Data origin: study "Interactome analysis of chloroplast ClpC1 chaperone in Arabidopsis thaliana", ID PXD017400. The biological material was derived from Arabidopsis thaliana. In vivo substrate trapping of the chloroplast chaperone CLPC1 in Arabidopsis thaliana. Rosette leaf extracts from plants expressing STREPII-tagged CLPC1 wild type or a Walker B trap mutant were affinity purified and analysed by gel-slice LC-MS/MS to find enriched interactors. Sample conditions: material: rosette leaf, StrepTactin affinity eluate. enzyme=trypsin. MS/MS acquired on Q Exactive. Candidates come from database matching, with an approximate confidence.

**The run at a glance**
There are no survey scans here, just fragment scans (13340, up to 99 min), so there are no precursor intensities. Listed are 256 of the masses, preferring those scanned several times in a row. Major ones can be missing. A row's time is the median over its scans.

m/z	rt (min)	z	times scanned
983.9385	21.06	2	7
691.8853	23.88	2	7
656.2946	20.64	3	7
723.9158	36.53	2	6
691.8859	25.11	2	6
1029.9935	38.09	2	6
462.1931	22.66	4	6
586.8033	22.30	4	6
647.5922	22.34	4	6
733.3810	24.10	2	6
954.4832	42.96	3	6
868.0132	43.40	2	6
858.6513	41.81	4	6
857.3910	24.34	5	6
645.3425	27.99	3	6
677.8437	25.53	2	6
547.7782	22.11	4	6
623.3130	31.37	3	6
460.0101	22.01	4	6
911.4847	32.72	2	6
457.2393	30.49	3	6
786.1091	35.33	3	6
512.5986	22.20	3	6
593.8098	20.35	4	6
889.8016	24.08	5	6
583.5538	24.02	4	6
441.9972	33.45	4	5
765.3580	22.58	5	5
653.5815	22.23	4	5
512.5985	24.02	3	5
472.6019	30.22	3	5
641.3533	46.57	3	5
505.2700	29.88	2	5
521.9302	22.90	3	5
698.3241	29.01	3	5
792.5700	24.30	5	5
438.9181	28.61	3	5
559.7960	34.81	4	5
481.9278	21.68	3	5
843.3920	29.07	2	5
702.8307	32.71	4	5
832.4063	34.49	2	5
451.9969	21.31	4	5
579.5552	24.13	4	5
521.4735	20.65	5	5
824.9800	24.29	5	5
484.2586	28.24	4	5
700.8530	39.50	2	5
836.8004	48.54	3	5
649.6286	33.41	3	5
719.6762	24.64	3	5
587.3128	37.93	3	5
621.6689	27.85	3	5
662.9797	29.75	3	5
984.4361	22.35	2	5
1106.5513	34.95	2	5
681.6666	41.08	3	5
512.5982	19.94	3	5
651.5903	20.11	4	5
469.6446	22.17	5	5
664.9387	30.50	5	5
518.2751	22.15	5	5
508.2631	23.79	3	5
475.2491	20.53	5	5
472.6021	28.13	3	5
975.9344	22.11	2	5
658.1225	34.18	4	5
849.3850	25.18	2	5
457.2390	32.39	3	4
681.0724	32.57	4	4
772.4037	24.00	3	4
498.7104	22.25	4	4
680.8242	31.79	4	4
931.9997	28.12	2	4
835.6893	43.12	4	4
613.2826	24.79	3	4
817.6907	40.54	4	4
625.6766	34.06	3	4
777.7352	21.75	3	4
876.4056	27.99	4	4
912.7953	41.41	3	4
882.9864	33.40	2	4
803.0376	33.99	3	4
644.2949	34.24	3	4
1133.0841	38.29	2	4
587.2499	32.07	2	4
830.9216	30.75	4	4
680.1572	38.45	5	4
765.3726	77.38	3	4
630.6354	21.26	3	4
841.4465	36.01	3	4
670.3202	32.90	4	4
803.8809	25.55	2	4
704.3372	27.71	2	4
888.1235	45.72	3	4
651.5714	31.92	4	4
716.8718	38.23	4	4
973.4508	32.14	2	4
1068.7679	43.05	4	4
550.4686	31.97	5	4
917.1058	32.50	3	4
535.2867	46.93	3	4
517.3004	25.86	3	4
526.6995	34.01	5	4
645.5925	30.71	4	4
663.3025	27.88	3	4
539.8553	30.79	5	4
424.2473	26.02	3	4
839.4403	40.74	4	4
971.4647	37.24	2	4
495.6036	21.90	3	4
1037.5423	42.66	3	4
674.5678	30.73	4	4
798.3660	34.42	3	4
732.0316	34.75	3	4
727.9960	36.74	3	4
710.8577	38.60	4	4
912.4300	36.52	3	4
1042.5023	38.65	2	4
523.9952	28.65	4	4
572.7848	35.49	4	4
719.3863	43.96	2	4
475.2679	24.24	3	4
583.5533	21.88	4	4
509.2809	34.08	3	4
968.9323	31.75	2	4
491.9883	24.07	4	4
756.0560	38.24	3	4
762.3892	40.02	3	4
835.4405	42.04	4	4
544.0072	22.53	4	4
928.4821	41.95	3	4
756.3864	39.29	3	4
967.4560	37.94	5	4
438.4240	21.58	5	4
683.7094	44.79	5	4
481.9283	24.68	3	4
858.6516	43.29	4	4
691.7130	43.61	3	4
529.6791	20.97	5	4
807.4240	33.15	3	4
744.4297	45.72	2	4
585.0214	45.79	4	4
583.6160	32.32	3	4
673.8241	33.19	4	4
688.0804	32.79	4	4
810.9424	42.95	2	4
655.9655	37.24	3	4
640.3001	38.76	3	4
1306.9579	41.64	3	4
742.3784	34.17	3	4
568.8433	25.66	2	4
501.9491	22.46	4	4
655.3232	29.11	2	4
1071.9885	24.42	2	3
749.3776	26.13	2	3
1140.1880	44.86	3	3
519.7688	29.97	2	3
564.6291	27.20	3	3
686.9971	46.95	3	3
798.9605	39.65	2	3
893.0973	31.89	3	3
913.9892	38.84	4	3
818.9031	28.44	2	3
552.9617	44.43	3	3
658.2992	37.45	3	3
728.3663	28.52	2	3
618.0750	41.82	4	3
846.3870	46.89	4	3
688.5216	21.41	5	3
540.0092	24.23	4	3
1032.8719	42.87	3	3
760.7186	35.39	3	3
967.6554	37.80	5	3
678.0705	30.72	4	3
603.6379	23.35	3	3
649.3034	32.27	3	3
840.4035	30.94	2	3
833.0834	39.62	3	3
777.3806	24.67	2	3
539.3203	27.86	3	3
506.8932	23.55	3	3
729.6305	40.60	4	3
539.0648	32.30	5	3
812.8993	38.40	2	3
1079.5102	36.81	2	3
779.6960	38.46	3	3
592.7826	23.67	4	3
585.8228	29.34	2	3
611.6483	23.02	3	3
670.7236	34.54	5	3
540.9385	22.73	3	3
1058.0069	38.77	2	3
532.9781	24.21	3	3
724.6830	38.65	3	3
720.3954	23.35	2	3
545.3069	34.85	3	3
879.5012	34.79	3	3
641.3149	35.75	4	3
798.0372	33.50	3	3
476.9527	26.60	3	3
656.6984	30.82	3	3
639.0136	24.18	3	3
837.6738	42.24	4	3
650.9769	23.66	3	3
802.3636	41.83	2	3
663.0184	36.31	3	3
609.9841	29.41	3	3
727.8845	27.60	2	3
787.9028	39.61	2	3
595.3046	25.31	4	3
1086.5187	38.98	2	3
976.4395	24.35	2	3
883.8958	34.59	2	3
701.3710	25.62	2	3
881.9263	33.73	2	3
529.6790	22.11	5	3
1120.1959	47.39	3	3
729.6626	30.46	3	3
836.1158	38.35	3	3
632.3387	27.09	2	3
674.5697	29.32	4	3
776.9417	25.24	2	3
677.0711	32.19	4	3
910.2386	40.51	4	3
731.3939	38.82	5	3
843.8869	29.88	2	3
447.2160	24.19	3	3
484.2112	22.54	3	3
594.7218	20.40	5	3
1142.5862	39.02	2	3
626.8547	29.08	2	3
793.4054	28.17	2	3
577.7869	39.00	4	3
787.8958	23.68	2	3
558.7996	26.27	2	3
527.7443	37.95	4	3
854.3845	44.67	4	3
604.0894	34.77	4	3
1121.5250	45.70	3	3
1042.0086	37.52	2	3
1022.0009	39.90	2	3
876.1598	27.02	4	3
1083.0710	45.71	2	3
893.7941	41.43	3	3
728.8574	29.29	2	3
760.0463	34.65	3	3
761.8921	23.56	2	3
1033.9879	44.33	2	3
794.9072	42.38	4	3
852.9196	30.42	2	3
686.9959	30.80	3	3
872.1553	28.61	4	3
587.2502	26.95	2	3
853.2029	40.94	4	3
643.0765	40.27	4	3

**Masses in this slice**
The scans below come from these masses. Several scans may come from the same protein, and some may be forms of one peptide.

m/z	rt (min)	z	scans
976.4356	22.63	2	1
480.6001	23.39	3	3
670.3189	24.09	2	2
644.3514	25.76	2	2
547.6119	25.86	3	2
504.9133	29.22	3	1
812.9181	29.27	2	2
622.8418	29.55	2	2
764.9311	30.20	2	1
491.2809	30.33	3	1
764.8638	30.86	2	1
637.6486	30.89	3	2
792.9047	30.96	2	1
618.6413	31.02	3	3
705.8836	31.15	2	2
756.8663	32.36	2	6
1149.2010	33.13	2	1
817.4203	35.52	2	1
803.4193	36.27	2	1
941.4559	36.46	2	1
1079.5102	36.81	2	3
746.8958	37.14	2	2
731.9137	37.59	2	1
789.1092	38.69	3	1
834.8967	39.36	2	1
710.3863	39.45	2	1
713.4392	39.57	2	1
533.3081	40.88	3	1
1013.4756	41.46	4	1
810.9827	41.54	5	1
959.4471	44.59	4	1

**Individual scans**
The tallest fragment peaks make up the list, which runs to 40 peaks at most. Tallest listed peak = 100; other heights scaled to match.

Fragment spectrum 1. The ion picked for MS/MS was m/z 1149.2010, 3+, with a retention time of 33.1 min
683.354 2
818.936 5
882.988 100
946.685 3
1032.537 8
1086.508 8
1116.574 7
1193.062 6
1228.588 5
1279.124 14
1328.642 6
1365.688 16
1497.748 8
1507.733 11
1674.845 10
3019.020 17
Plausible peptides:
#1 M(+15.99)VGENNEVTANVGGGSSSN(+0.98)KMPTLEEYGTNLTK, probability 0.45
#2 M(+15.99)VGENNEVTAN(+0.98)VGGGSSSNKMPTLEEYGTNLTK, probability 0.05
#3 another sequence or form, probability 0.50
Too few site-determining ions to place the modification firmly.
Fragment matches, taking the likeliest candidate: 1365.688 = y12, 1279.124 = y25 2+, 1086.508 = y21 2+, 1328.642 = y26 2+, 1193.062 = y23 2+, 1228.588 = y24 2+, 683.354 = y12 2+

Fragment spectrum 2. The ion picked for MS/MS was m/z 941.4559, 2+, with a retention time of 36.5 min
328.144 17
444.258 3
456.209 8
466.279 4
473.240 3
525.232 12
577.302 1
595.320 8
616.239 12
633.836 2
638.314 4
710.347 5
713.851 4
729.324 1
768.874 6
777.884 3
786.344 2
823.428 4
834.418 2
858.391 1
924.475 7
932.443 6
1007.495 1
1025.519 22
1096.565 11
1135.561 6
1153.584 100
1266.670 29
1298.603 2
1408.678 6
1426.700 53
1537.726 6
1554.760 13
Plausible peptides:
#1 (+27.99)-GELQC(+57.02)IGATTLDEYRK, probability 0.45
#2 (+27.99)-GELQC(+57.02)IGATTIDEYRK, probability 0.45
I/L variants: identical fragment masses.
Fragment matches, taking the likeliest candidate: 1153.584 = y10, 1426.700 = y12, 1266.670 = y11, 1025.519 = y8, 1554.760 = y13, 616.239 = b5, 1096.565 = y9, 456.209 = b4, 595.320 = y4, 924.475 = y7, 1537.726 = y13-NH3, 768.874 = y13-H2O 2+, 932.443 = p-H2O 2+, 1408.678 = y12-H2O, 710.347 = y5, 713.851 = y12 2+, 823.428 = y6, 466.279 = y3, 777.884 = y13 2+, 834.418 = y14 2+, 786.344 = b7, 633.836 = y11 2+, 729.324 = b6

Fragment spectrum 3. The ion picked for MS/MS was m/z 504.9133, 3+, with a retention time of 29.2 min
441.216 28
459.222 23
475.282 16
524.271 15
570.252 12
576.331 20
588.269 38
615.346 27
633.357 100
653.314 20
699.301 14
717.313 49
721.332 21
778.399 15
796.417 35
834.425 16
Plausible peptides:
#1 M(+15.99)PTLEEYGTNLTK, probability 0.99
Fragment matches: 633.357 = y6, 717.313 = b6, 588.269 = b5, 796.417 = y7, 441.216 = b4-H2O, 615.346 = y6-H2O, 459.222 = b4, 576.331 = y5, 653.314 = b6-CH4SO, 475.282 = y4, 524.271 = b5-CH4SO, 778.399 = y7-H2O, 699.301 = b6-H2O, 570.252 = b5-H2O

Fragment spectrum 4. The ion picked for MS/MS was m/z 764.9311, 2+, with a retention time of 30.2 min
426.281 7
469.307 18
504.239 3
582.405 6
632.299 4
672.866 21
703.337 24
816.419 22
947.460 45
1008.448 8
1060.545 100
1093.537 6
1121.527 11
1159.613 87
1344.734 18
Plausible peptides:
#1 AIK(+57.02)VIMLAQEEAR, probability 0.90
Fragment matches: 1060.545 = y9, 1159.613 = y10, 947.460 = y8, 703.337 = y6, 816.419 = y7, 672.866 = y11 2+, 1344.734 = y11, 632.299 = y5, 504.239 = y4

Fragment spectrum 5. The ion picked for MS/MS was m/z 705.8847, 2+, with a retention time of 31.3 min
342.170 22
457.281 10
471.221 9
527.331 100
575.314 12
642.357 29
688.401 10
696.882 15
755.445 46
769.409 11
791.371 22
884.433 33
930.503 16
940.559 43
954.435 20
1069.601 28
Plausible peptides:
#1 (+27.99)-LAEEGKLDPVVGR, probability 0.40
#2 another sequence or form, probability 0.60
Fragment matches: 527.331 = y5, 755.445 = y7, 940.559 = y9, 884.433 = b8, 642.357 = y6, 1069.601 = y10, 342.170 = b3, 696.882 = p-H2O 2+, 769.409 = b7

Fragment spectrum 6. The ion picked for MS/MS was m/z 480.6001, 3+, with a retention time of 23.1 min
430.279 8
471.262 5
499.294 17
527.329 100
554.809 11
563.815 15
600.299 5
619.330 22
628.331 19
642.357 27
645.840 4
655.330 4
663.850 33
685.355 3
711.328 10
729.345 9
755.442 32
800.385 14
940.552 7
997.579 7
Plausible peptides:
#1 LAEEGK(+57.02)LDPVVGR, probability 0.90
Fragment matches: 527.329 = y5, 663.850 = y12 2+, 755.442 = y7, 642.357 = y6, 619.330 = y11-H2O 2+, 628.331 = y11 2+, 499.294 = y9 2+, 563.815 = y10 2+, 554.809 = y10-H2O 2+, 430.279 = y4, 940.552 = y8, 997.579 = y9, 685.355 = b6

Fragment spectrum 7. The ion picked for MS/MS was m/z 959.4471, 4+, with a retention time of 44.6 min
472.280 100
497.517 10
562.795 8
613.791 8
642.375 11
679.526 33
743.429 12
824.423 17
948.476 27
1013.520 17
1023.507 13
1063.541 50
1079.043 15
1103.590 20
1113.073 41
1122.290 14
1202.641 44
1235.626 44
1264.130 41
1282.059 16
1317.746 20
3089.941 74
Plausible peptides:
#1 EMSKAESETGEEGPM(+15.99)VTESDIQ(+0.98)HIVSSWTGIPVEK, probability 0.35
#2 EMSKAESETGEEGPM(+15.99)VTESDIQHIVSSWTGIPVEK via the M+1 peak, probability 0.10
#3 another sequence or form, probability 0.55
Deamidation and a 13C precursor both add about 1 Da.
Fragment matches, taking the likeliest candidate: 472.280 = y4, 1235.626 = y22 2+, 1202.641 = y11, 1264.130 = y23 2+, 1103.590 = y10, 1013.520 = y18 2+, 743.429 = y7, 642.375 = y6

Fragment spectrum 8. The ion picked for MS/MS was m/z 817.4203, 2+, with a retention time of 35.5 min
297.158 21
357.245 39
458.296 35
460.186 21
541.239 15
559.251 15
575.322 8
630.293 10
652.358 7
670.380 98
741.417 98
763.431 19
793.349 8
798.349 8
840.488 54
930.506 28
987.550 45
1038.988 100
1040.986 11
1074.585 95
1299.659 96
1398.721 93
Plausible peptides:
#1 SDNNKSFEPRPTIK via the M+1 peak, probability 0.80
#2 another sequence or form, probability 0.20
Fragment matches: 1074.585 = y9, 840.488 = y7, 987.550 = y8, 458.296 = y4, 541.239 = b5-H2O, 559.251 = b5, 793.349 = b7

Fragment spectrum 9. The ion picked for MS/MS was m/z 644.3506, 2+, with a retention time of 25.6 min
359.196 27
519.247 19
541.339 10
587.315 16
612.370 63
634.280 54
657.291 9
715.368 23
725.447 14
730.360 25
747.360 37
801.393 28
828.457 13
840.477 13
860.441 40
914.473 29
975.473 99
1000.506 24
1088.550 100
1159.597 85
Plausible peptides:
#1 KAIDLIDEAGSR, probability 0.99
Fragment matches: 1088.550 = y10, 975.473 = y9, 1159.597 = y11, 634.280 = y6, 860.441 = y8, 747.360 = y7, 519.247 = y5, 541.339 = b5

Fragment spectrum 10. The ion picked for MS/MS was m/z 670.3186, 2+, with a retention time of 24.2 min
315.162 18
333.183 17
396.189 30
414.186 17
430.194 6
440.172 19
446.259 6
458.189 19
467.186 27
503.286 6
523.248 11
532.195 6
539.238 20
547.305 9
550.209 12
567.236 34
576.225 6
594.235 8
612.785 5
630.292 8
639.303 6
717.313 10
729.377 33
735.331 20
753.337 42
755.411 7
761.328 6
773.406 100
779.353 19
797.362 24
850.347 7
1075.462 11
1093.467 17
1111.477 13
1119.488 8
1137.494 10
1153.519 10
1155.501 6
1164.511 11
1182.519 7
Plausible peptides:
#1 IASGDVPETIEGK with an aluminium ion in place of three protons (+23.958 Da) (unlocalised), probability 0.40
#2 another sequence or form, probability 0.60
Fragment matches: 773.406 = y7, 567.236 = b6, 539.238 = a6, 315.162 = y3-H2O, 333.183 = y3, 1137.494 = y11-H2O, 547.305 = y5, 1155.501 = y11, 446.259 = y4

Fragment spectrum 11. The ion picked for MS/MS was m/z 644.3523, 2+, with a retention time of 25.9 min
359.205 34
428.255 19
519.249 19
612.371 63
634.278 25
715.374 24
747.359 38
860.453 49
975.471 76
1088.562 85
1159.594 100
The same precursor as scan 9 and at about the same time. The peaks in common include that scan's y5, y6, y7, y8, y9, y10 and y11.
Plausible peptides:
#1 KAIDLIDEAGSR, probability 0.99
Fragment matches: 1159.594 = y11, 1088.562 = y10, 975.471 = y9, 860.453 = y8, 747.359 = y7, 634.278 = y6, 519.249 = y5, 428.255 = b4

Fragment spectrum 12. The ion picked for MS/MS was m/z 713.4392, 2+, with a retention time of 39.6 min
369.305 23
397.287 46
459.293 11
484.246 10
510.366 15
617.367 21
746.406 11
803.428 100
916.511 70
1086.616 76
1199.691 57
Plausible peptides:
#1 ILLGLIGEGTGIAAK, probability 0.99
Fragment matches: 803.428 = y9, 1086.616 = y12, 916.511 = y10, 1199.691 = y13, 617.367 = y7, 510.366 = b5, 746.406 = y8, 459.293 = y5

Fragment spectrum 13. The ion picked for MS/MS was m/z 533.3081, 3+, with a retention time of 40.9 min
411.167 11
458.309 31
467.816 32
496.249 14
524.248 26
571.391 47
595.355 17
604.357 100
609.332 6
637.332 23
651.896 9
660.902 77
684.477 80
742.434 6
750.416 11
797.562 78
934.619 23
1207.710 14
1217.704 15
Plausible peptides:
#1 NYIGSEHLLLGLLR, probability 0.99
Fragment matches: 604.357 = y11 2+, 684.477 = y6, 797.562 = y7, 660.902 = y12 2+, 571.391 = y5, 467.816 = y8 2+, 458.309 = y4, 934.619 = y8, 595.355 = y11-H2O 2+, 1207.710 = y11, 651.896 = y12-H2O 2+, 742.434 = y13 2+

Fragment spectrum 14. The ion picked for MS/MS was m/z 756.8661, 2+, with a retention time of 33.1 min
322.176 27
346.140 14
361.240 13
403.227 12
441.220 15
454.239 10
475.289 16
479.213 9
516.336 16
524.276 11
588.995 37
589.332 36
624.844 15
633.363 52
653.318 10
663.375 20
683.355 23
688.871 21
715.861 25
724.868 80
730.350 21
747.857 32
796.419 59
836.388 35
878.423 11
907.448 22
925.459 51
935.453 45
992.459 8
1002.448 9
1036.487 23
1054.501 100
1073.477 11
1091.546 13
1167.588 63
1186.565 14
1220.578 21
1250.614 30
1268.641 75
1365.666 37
The same neutral mass as scan 3, at another charge, but 4 min later. Shared peaks include scan 3's y4, y6 and y7.
Plausible peptides:
#1 M(+15.99)PTLEEYGTNLTK, probability 0.99
Fragment matches: 1054.501 = y9, 724.868 = p-CH4SO 2+, 1268.641 = y11, 1167.588 = y10, 796.419 = y7, 633.363 = y6, 925.459 = y8, 1365.666 = y12, 747.857 = p-H2O 2+, 1250.614 = y11-H2O, 683.355 = y12 2+, 1036.487 = y9-H2O, 907.448 = y8-H2O, 475.289 = y4, 441.220 = b4-H2O, 346.140 = b3, 361.240 = y3, 653.318 = b6-CH4SO

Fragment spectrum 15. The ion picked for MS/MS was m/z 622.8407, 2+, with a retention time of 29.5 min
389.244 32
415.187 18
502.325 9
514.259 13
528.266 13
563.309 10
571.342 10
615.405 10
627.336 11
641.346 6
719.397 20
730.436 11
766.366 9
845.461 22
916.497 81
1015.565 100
Plausible peptides:
#1 TQVADDLILEK, probability 0.99
Fragment matches: 1015.565 = y9, 916.497 = y8, 389.244 = y3, 845.461 = y7, 730.436 = y6, 615.405 = y5, 563.309 = y10-H2O 2+, 502.325 = y4

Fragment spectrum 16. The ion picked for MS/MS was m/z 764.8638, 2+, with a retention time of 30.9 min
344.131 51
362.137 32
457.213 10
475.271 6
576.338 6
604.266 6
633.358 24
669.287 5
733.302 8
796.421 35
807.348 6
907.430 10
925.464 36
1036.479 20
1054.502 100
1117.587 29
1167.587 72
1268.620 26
Relative to scan 3, this peptide measures about 15.99 Da heavier. Recurring here: scan 3's y5, y6 and y7. Moved by the same mass: scan 3's b5 to 604.266, b6 to 733.302.
Plausible peptides:
#1 M(+31.99)PTLEEYGTNLTK, probability 0.85
#2 another sequence or form, probability 0.15
Fragment matches: 1054.502 = y9, 1167.587 = y10, 344.131 = b3-H2O, 925.464 = y8, 796.421 = y7, 362.137 = b3, 1268.620 = y11, 633.358 = y6, 1036.479 = y9-H2O, 457.213 = b4-H2O, 733.302 = b6, 604.266 = b5, 576.338 = y5

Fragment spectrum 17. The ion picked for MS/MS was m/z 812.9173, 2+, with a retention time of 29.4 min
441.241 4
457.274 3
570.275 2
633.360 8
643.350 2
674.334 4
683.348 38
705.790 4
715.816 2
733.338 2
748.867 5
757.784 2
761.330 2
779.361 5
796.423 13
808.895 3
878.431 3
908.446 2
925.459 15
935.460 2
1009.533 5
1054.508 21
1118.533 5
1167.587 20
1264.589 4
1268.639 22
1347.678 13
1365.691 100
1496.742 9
Compared with scan 16, this peptide measures about 96.11 Da heavier. Recurring here: that scan's y6, y7, y8, y9, y10 and y11.
Plausible peptides:
#1 KMPTLEEYGTNLTK, probability 0.99
Fragment matches: 1365.691 = y12, 683.348 = y12 2+, 1268.639 = y11, 1054.508 = y9, 1167.587 = y10, 925.459 = y8, 1347.678 = y12-H2O, 796.423 = y7, 1496.742 = y13, 633.360 = y6, 748.867 = y13 2+, 674.334 = y12-H2O 2+, 1264.589 = b11, 457.274 = y4-H2O, 570.275 = int PTLEE, 908.446 = y8-NH3, 733.338 = int PTLEEY

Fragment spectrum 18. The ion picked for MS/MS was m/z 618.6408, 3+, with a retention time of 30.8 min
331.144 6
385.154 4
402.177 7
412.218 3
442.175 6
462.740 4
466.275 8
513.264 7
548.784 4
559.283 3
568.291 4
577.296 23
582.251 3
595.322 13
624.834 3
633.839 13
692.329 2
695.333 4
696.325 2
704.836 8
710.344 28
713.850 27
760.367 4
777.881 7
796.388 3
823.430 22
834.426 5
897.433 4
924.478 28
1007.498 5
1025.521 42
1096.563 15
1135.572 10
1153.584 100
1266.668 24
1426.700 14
Plausible peptides:
#1 GELQC(+57.02)IGATTLDEYRK, probability 0.50
#2 GELQC(+57.02)IGATTIDEYRK, probability 0.50
I/L variants: identical fragment masses.
Fragment matches, taking the likeliest candidate: 1153.584 = y10, 1025.521 = y8, 710.344 = y5, 924.478 = y7, 713.850 = y12 2+, 1266.668 = y11, 577.296 = y10 2+, 823.430 = y6, 1096.563 = y9, 1426.700 = y12, 595.322 = y4, 633.839 = y11 2+, 1135.572 = y10-H2O, 466.275 = y3, 513.264 = y8 2+, 402.177 = int LQC(+57.02), 777.881 = y13 2+, 331.144 = int C(+57.02)IG, 834.426 = y14 2+, 568.291 = y10-H2O 2+, 462.740 = y7 2+, 548.784 = y9 2+, 412.218 = y6 2+, 624.834 = y11-H2O 2+, 692.329 = y5-H2O

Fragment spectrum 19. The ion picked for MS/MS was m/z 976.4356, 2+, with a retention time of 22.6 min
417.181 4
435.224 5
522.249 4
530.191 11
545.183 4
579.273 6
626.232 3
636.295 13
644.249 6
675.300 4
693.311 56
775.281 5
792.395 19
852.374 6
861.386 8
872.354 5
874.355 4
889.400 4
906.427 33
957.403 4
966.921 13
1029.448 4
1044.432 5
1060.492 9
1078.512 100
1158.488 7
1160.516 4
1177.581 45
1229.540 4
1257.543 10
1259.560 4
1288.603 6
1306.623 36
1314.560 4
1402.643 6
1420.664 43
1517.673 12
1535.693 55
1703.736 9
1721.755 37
Plausible peptides:
#1 MVGEN(+0.98)NEVTANVGGGSSSNK, probability 0.90
#2 MVGENN(+0.98)EVTANVGGGSSSNK, probability 0.10
Too few site-determining ions to place the modification firmly.
Fragment matches, taking the likeliest candidate: 1078.512 = y12, 693.311 = y8, 1535.693 = y16, 1177.581 = y13, 1420.664 = y15, 1721.755 = y18, 1306.623 = y14, 906.427 = y10, 636.295 = y7, 1703.736 = y18-H2O, 1060.492 = y12-H2O, 861.386 = y18 2+, 852.374 = y18-H2O 2+, 1402.643 = y15-H2O, 1288.603 = y14-H2O, 579.273 = y6, 435.224 = y4, 1259.560 = b12, 522.249 = y5, 675.300 = y8-H2O, 889.400 = y10-NH3, 874.355 = b8, 417.181 = b4, 957.403 = b9-H2O

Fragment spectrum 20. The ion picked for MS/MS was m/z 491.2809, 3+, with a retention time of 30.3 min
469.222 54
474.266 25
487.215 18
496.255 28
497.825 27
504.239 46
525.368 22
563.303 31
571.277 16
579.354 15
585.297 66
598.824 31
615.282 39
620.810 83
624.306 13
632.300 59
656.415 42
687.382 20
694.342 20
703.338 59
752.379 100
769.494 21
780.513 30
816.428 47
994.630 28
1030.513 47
Relative to scan 4, this peptide measures about 57.03 Da lighter. Shared peaks include scan 4's y4, y5, y6 and y7.
Plausible peptides:
#1 AIKVIMLAQEEAR, probability 0.90
Fragment matches: 632.300 = y5, 703.338 = y6, 816.428 = y7, 504.239 = y4, 656.415 = b6, 615.282 = y5-NH3, 525.368 = b5, 769.494 = b7, 487.215 = y4-NH3

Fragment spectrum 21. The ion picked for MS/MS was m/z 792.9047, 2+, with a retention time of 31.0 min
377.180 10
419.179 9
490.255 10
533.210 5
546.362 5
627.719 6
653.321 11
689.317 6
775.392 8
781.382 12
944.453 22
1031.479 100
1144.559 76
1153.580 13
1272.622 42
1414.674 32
Plausible peptides:
#1 VAAAQLSYQYISDR, probability 0.99
Fragment matches: 1031.479 = y8, 1144.559 = y9, 1272.622 = y10, 1414.674 = y12, 944.453 = y7, 781.382 = y6, 653.321 = y5, 377.180 = y3, 490.255 = y4

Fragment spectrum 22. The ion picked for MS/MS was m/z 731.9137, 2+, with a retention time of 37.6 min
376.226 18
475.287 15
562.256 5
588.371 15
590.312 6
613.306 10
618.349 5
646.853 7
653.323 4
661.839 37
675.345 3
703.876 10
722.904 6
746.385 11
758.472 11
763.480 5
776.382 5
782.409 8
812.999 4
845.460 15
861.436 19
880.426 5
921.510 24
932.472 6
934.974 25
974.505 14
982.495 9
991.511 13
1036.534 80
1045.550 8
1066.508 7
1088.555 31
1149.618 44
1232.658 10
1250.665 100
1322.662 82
Plausible peptides:
#1 VITLDM(+31.99)GLLVAGTK, probability 0.90
Fragment matches: 1250.665 = y12, 1036.534 = y10, 1149.618 = y11, 921.510 = y9, 588.371 = y6, 475.287 = y5, 758.472 = y8, 1232.658 = y12-H2O, 722.904 = p-H2O 2+

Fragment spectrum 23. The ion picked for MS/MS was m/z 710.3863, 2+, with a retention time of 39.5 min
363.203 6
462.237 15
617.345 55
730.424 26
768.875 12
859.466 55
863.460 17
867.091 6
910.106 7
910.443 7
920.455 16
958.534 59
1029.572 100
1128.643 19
Plausible peptides:
#1 SGFVAVEIPFTPR, probability 0.99
Fragment matches: 1029.572 = y9, 958.534 = y8, 859.466 = y7, 617.345 = y5, 730.424 = y6, 1128.643 = y10, 462.237 = b5

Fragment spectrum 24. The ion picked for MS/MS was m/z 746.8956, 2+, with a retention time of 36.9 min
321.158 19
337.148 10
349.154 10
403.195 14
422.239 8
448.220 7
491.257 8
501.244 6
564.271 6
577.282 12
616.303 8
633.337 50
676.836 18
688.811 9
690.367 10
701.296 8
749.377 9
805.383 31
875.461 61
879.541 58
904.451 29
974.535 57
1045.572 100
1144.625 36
Plausible peptides:
#1 GSGFVAVEIP(+15.99)FTPR, probability 0.20
#2 GSGFVAVEIPFTP(+15.99)R, probability 0.20
#3 another sequence or form, probability 0.60
Too few site-determining ions to place the modification firmly.
Fragment matches, taking the likeliest candidate: 1045.572 = y9, 875.461 = y7, 974.535 = y8, 633.337 = y5, 321.158 = a4, 349.154 = b4, 448.220 = b5, 501.244 = b6-H2O

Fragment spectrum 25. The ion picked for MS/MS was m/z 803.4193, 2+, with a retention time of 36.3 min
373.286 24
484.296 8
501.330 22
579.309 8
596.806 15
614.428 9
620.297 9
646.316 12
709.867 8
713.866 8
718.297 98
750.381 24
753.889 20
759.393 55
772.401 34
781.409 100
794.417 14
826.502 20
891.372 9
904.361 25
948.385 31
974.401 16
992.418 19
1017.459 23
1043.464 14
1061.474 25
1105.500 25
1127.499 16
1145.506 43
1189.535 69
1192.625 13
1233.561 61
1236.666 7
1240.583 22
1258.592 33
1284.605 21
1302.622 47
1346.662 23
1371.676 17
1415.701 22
Plausible peptides:
#1 VPEPTVDETIQILK with an aluminium ion in place of three protons (+23.958 Da) (unlocalised), probability 0.40
#2 another sequence or form, probability 0.60
Fragment matches: 1233.561 = b11, 1105.500 = b10, 373.286 = y3, 1346.662 = b12, 826.502 = y7-H2O, 753.889 = y13 2+, 992.418 = b9, 974.401 = b9-H2O, 794.417 = p-H2O 2+, 614.428 = y5, 891.372 = b8

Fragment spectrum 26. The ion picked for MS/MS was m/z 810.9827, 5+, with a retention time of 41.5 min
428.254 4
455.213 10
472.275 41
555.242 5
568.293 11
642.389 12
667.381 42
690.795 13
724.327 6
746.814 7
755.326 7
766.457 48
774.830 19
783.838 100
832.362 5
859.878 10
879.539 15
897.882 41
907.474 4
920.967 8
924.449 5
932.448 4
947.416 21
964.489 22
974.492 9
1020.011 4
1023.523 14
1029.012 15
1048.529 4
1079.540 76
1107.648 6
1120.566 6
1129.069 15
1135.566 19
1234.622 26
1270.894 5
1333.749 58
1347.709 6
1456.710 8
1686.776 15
Plausible peptides:
#1 GKEM(+15.99)SKAESETGEEGPMVTESDIQHIVSSW(+31.99)TGIPVEK, probability 0.40
#2 another sequence or form, probability 0.60
Fragment matches: 783.838 = b15 2+, 1079.540 = y19 2+, 897.882 = b17 2+, 472.275 = y4, 1234.622 = y11, 964.489 = y17 2+, 947.416 = b18 2+, 774.830 = b15-H2O 2+, 1135.566 = y10, 1029.012 = y18 2+, 1129.069 = y20 2+, 690.795 = b13 2+, 642.389 = y6, 568.293 = y10 2+, 920.967 = y16 2+, 746.814 = b14-NH3 2+, 755.326 = b14 2+, 1120.566 = y20-NH3 2+, 1347.709 = y12, 555.242 = b16 3+, 832.362 = b16 2+, 1048.529 = y9, 1020.011 = y18-H2O 2+

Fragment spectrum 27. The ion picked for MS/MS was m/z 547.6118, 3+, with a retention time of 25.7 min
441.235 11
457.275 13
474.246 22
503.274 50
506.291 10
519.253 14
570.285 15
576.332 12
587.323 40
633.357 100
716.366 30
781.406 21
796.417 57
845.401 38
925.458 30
Against scan 17, the neutral mass is about 15.99 Da heavier. Shared peaks include scan 17's y6, y7 and y8.
Plausible peptides:
#1 KM(+15.99)PTLEEYGTNLTK, probability 0.85
#2 another sequence or form, probability 0.15
Fragment matches: 633.357 = y6, 796.417 = y7, 587.323 = b5, 845.401 = b7, 925.458 = y8, 716.366 = b6, 474.246 = b4, 781.406 = b7-CH4SO, 570.285 = b5-NH3, 519.253 = y9-NH3 2+, 457.275 = y4-H2O, 576.332 = y5, 441.235 = int PTLE

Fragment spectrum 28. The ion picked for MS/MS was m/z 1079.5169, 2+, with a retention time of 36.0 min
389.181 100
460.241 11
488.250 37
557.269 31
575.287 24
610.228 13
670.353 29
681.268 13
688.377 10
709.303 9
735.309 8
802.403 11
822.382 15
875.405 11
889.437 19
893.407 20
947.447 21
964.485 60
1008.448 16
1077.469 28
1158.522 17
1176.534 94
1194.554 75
Plausible peptides: unknown

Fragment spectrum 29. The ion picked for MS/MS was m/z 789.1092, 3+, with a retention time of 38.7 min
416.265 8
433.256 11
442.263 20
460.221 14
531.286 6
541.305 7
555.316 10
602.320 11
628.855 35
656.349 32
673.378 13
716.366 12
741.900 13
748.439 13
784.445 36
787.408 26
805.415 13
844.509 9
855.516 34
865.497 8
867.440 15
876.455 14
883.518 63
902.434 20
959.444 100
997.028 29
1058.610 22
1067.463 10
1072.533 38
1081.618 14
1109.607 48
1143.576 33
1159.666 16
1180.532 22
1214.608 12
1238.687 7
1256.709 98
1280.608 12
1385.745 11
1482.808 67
Plausible peptides:
#1 (+27.99)-RFQPVKVPEPTVDETIQILK, probability 0.75
#2 another sequence or form, probability 0.25
Fragment matches: 1256.709 = y11, 1482.808 = y13, 883.518 = b7, 1109.607 = b9, 784.445 = b6, 628.855 = y11 2+, 855.516 = a7, 656.349 = b5, 997.028 = b17 2+, 1058.610 = y9, 442.263 = b7 2+, 1159.666 = y10, 867.440 = b15-H2O 2+, 876.455 = b15 2+, 1081.618 = a9, 741.900 = y13 2+, 433.256 = b7-H2O 2+, 1385.745 = y12, 555.316 = b9 2+, 844.509 = y7, 865.497 = b7-H2O, 1238.687 = y11-H2O

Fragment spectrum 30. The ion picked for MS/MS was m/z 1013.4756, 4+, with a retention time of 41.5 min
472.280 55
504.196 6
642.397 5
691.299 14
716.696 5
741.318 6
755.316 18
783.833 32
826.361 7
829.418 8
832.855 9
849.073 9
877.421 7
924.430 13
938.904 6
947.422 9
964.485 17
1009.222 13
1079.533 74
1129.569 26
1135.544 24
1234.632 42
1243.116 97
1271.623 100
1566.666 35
Plausible peptides:
#1 GKEM(+15.99)SKAESETGEEGPMVTESDIQHIVSSW(+31.99)TGIPVEK, probability 0.35
#2 another sequence or form, probability 0.65
Fragment matches: 1271.623 = y23 2+, 1243.116 = y22 2+, 1079.533 = y19 2+, 472.280 = y4, 1234.632 = y11, 1566.666 = b15, 783.833 = b15 2+, 1135.544 = y10, 755.316 = b14 2+, 964.485 = y17 2+, 1009.222 = p-NH3 4+, 947.422 = b18 2+, 877.421 = b8, 938.904 = b18-NH3 2+

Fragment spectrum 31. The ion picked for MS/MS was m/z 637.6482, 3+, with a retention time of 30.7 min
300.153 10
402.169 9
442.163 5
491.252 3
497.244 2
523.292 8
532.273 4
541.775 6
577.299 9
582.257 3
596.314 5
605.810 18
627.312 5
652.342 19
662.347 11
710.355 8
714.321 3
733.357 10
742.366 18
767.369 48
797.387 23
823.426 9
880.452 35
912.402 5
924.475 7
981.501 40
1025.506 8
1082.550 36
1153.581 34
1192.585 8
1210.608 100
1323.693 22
Plausible peptides:
#1 GELQC(+57.02)IGATTLDE(+57.02)YRK, probability 0.25
#2 GELQC(+57.02)IGATTIDE(+57.02)YRK, probability 0.25
#3 GELQC(+57.02)IGATTLDEYRK(+57.02), probability 0.20
#4 another sequence or form, probability 0.30
Fragment matches, taking the likeliest candidate: 1210.608 = y10, 767.369 = y5, 981.501 = y7, 1082.550 = y8, 880.452 = y6, 1153.581 = y9, 797.387 = y13-H2O 2+, 1323.693 = y11, 652.342 = y4, 605.810 = y10 2+, 742.366 = y12 2+, 662.347 = y11 2+, 300.153 = b3, 733.357 = y12-H2O 2+, 577.299 = y9 2+, 1192.585 = y10-H2O, 541.775 = y8 2+, 491.252 = y7 2+

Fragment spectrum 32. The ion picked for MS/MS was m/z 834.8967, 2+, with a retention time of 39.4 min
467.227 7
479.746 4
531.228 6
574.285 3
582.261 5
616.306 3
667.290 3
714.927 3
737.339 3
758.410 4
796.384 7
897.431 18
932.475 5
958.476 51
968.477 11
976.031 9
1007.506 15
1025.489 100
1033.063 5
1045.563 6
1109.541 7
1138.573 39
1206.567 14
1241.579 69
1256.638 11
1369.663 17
Plausible peptides:
#1 GELQCIGATTLDEYR, probability 0.50
#2 GELQCIGATTIDEYR, probability 0.50
I/L variants: identical fragment masses.
Fragment matches, taking the likeliest candidate: 1025.489 = y9, 1241.579 = y11, 1138.573 = y10, 897.431 = y7, 1369.663 = y12, 968.477 = y8, 796.384 = y6, 467.227 = y3, 531.228 = b5, 582.261 = y4

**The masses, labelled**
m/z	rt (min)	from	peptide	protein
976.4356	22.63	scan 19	MVGEN(+0.98)NEVTANVGGGSSSNK (site uncertain)	CLPC1
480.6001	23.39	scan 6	LAEEGK(+57.02)LDPVVGR	CLPC1 (or a close relative)
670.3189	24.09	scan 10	IASGDVPETIEGK with an aluminium ion in place of three protons (+23.958 Da) (unlocalised) (only a guess)	CLPC1 (or a close relative), if the peptide is right
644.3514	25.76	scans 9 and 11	KAIDLIDEAGSR	CLPC1 (or a close relative)
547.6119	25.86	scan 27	KM(+15.99)PTLEEYGTNLTK	CLPC1 (or a close relative)
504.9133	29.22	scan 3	M(+15.99)PTLEEYGTNLTK	CLPC1 (or a close relative)
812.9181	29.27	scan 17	KMPTLEEYGTNLTK	CLPC1 (or a close relative)
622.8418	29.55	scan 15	TQVADDLILEK	P5CSB
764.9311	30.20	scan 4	AIK(+57.02)VIMLAQEEAR	CLPC1
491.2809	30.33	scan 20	AIKVIMLAQEEAR	CLPC1
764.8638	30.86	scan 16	M(+31.99)PTLEEYGTNLTK	CLPC1 (or a close relative)
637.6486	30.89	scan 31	GELQC(+57.02)IGATTLDE(+57.02)YRK (only a guess)	CLPC1 (or a close relative), if the peptide is right
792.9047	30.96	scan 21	VAAAQLSYQYISDR	CLPC1
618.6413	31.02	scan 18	GELQC(+57.02)IGATTLDEYRK (I or L uncertain)	CLPC1 (or a close relative)
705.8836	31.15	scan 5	(+27.99)-LAEEGKLDPVVGR (only a guess)	CLPC1 (or a close relative), if the peptide is right
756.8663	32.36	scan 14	M(+15.99)PTLEEYGTNLTK	CLPC1 (or a close relative)
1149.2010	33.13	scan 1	M(+15.99)VGENNEVTANVGGGSSSN(+0.98)KMPTLEEYGTNLTK (only a guess)	CLPC1, if the peptide is right
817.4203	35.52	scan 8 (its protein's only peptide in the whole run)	SDNNKSFEPRPTIK via the M+1 peak (uncertain)	Uncharacterized protein At1g69280 (Q0WP94), if the peptide is right (rests on one peptide)
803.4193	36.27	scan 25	VPEPTVDETIQILK with an aluminium ion in place of three protons (+23.958 Da) (unlocalised) (only a guess)	CLPC1, if the peptide is right
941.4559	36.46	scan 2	(+27.99)-GELQC(+57.02)IGATTLDEYRK (I or L uncertain)	CLPC1 (or a close relative)
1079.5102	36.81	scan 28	not assigned	-
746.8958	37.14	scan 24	GSGFVAVEIP(+15.99)FTPR (only a guess)	CLPC1 (or a close relative), if the peptide is right
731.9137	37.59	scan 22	VITLDM(+31.99)GLLVAGTK	CLPC1 (or a close relative)
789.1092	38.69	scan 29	(+27.99)-RFQPVKVPEPTVDETIQILK (uncertain)	CLPC1, if the peptide is right
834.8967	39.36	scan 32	GELQCIGATTLDEYR (I or L uncertain)	CLPC1 (or a close relative)
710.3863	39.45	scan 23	SGFVAVEIPFTPR	CLPC1 (or a close relative)
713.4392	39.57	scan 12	ILLGLIGEGTGIAAK	CLPC1 (or a close relative)
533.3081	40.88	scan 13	NYIGSEHLLLGLLR	CLPC1 (or a close relative)
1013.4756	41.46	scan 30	GKEM(+15.99)SKAESETGEEGPMVTESDIQHIVSSW(+31.99)TGIPVEK (only a guess)	CLPC1, if the peptide is right
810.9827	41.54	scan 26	GKEM(+15.99)SKAESETGEEGPMVTESDIQHIVSSW(+31.99)TGIPVEK (only a guess)	CLPC1, if the peptide is right
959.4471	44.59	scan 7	EMSKAESETGEEGPM(+15.99)VTESDIQ(+0.98)HIVSSWTGIPVEK (only a guess)	CLPC1, if the peptide is right

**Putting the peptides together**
- Scans 2, 3, 4, 6, 9, 11, 12, 13, 14, 16, 17, 18, 19, 20, 21, 22, 23, 27 and 32: 13 peptides of Chaperone protein ClpC1, chloroplastic (CLPC1, Q9FI56). These scans cover residues 102-114, 126-140, 164-176, 194-207, 234-279, 333-346, 401-416, 466-479 and 484-495 of its 929 residues. 10 of the peptides could also come from a close relative. Scans 1, 5, 7, 10, 24, 25, 26, 29, 30 and 31 may belong here too.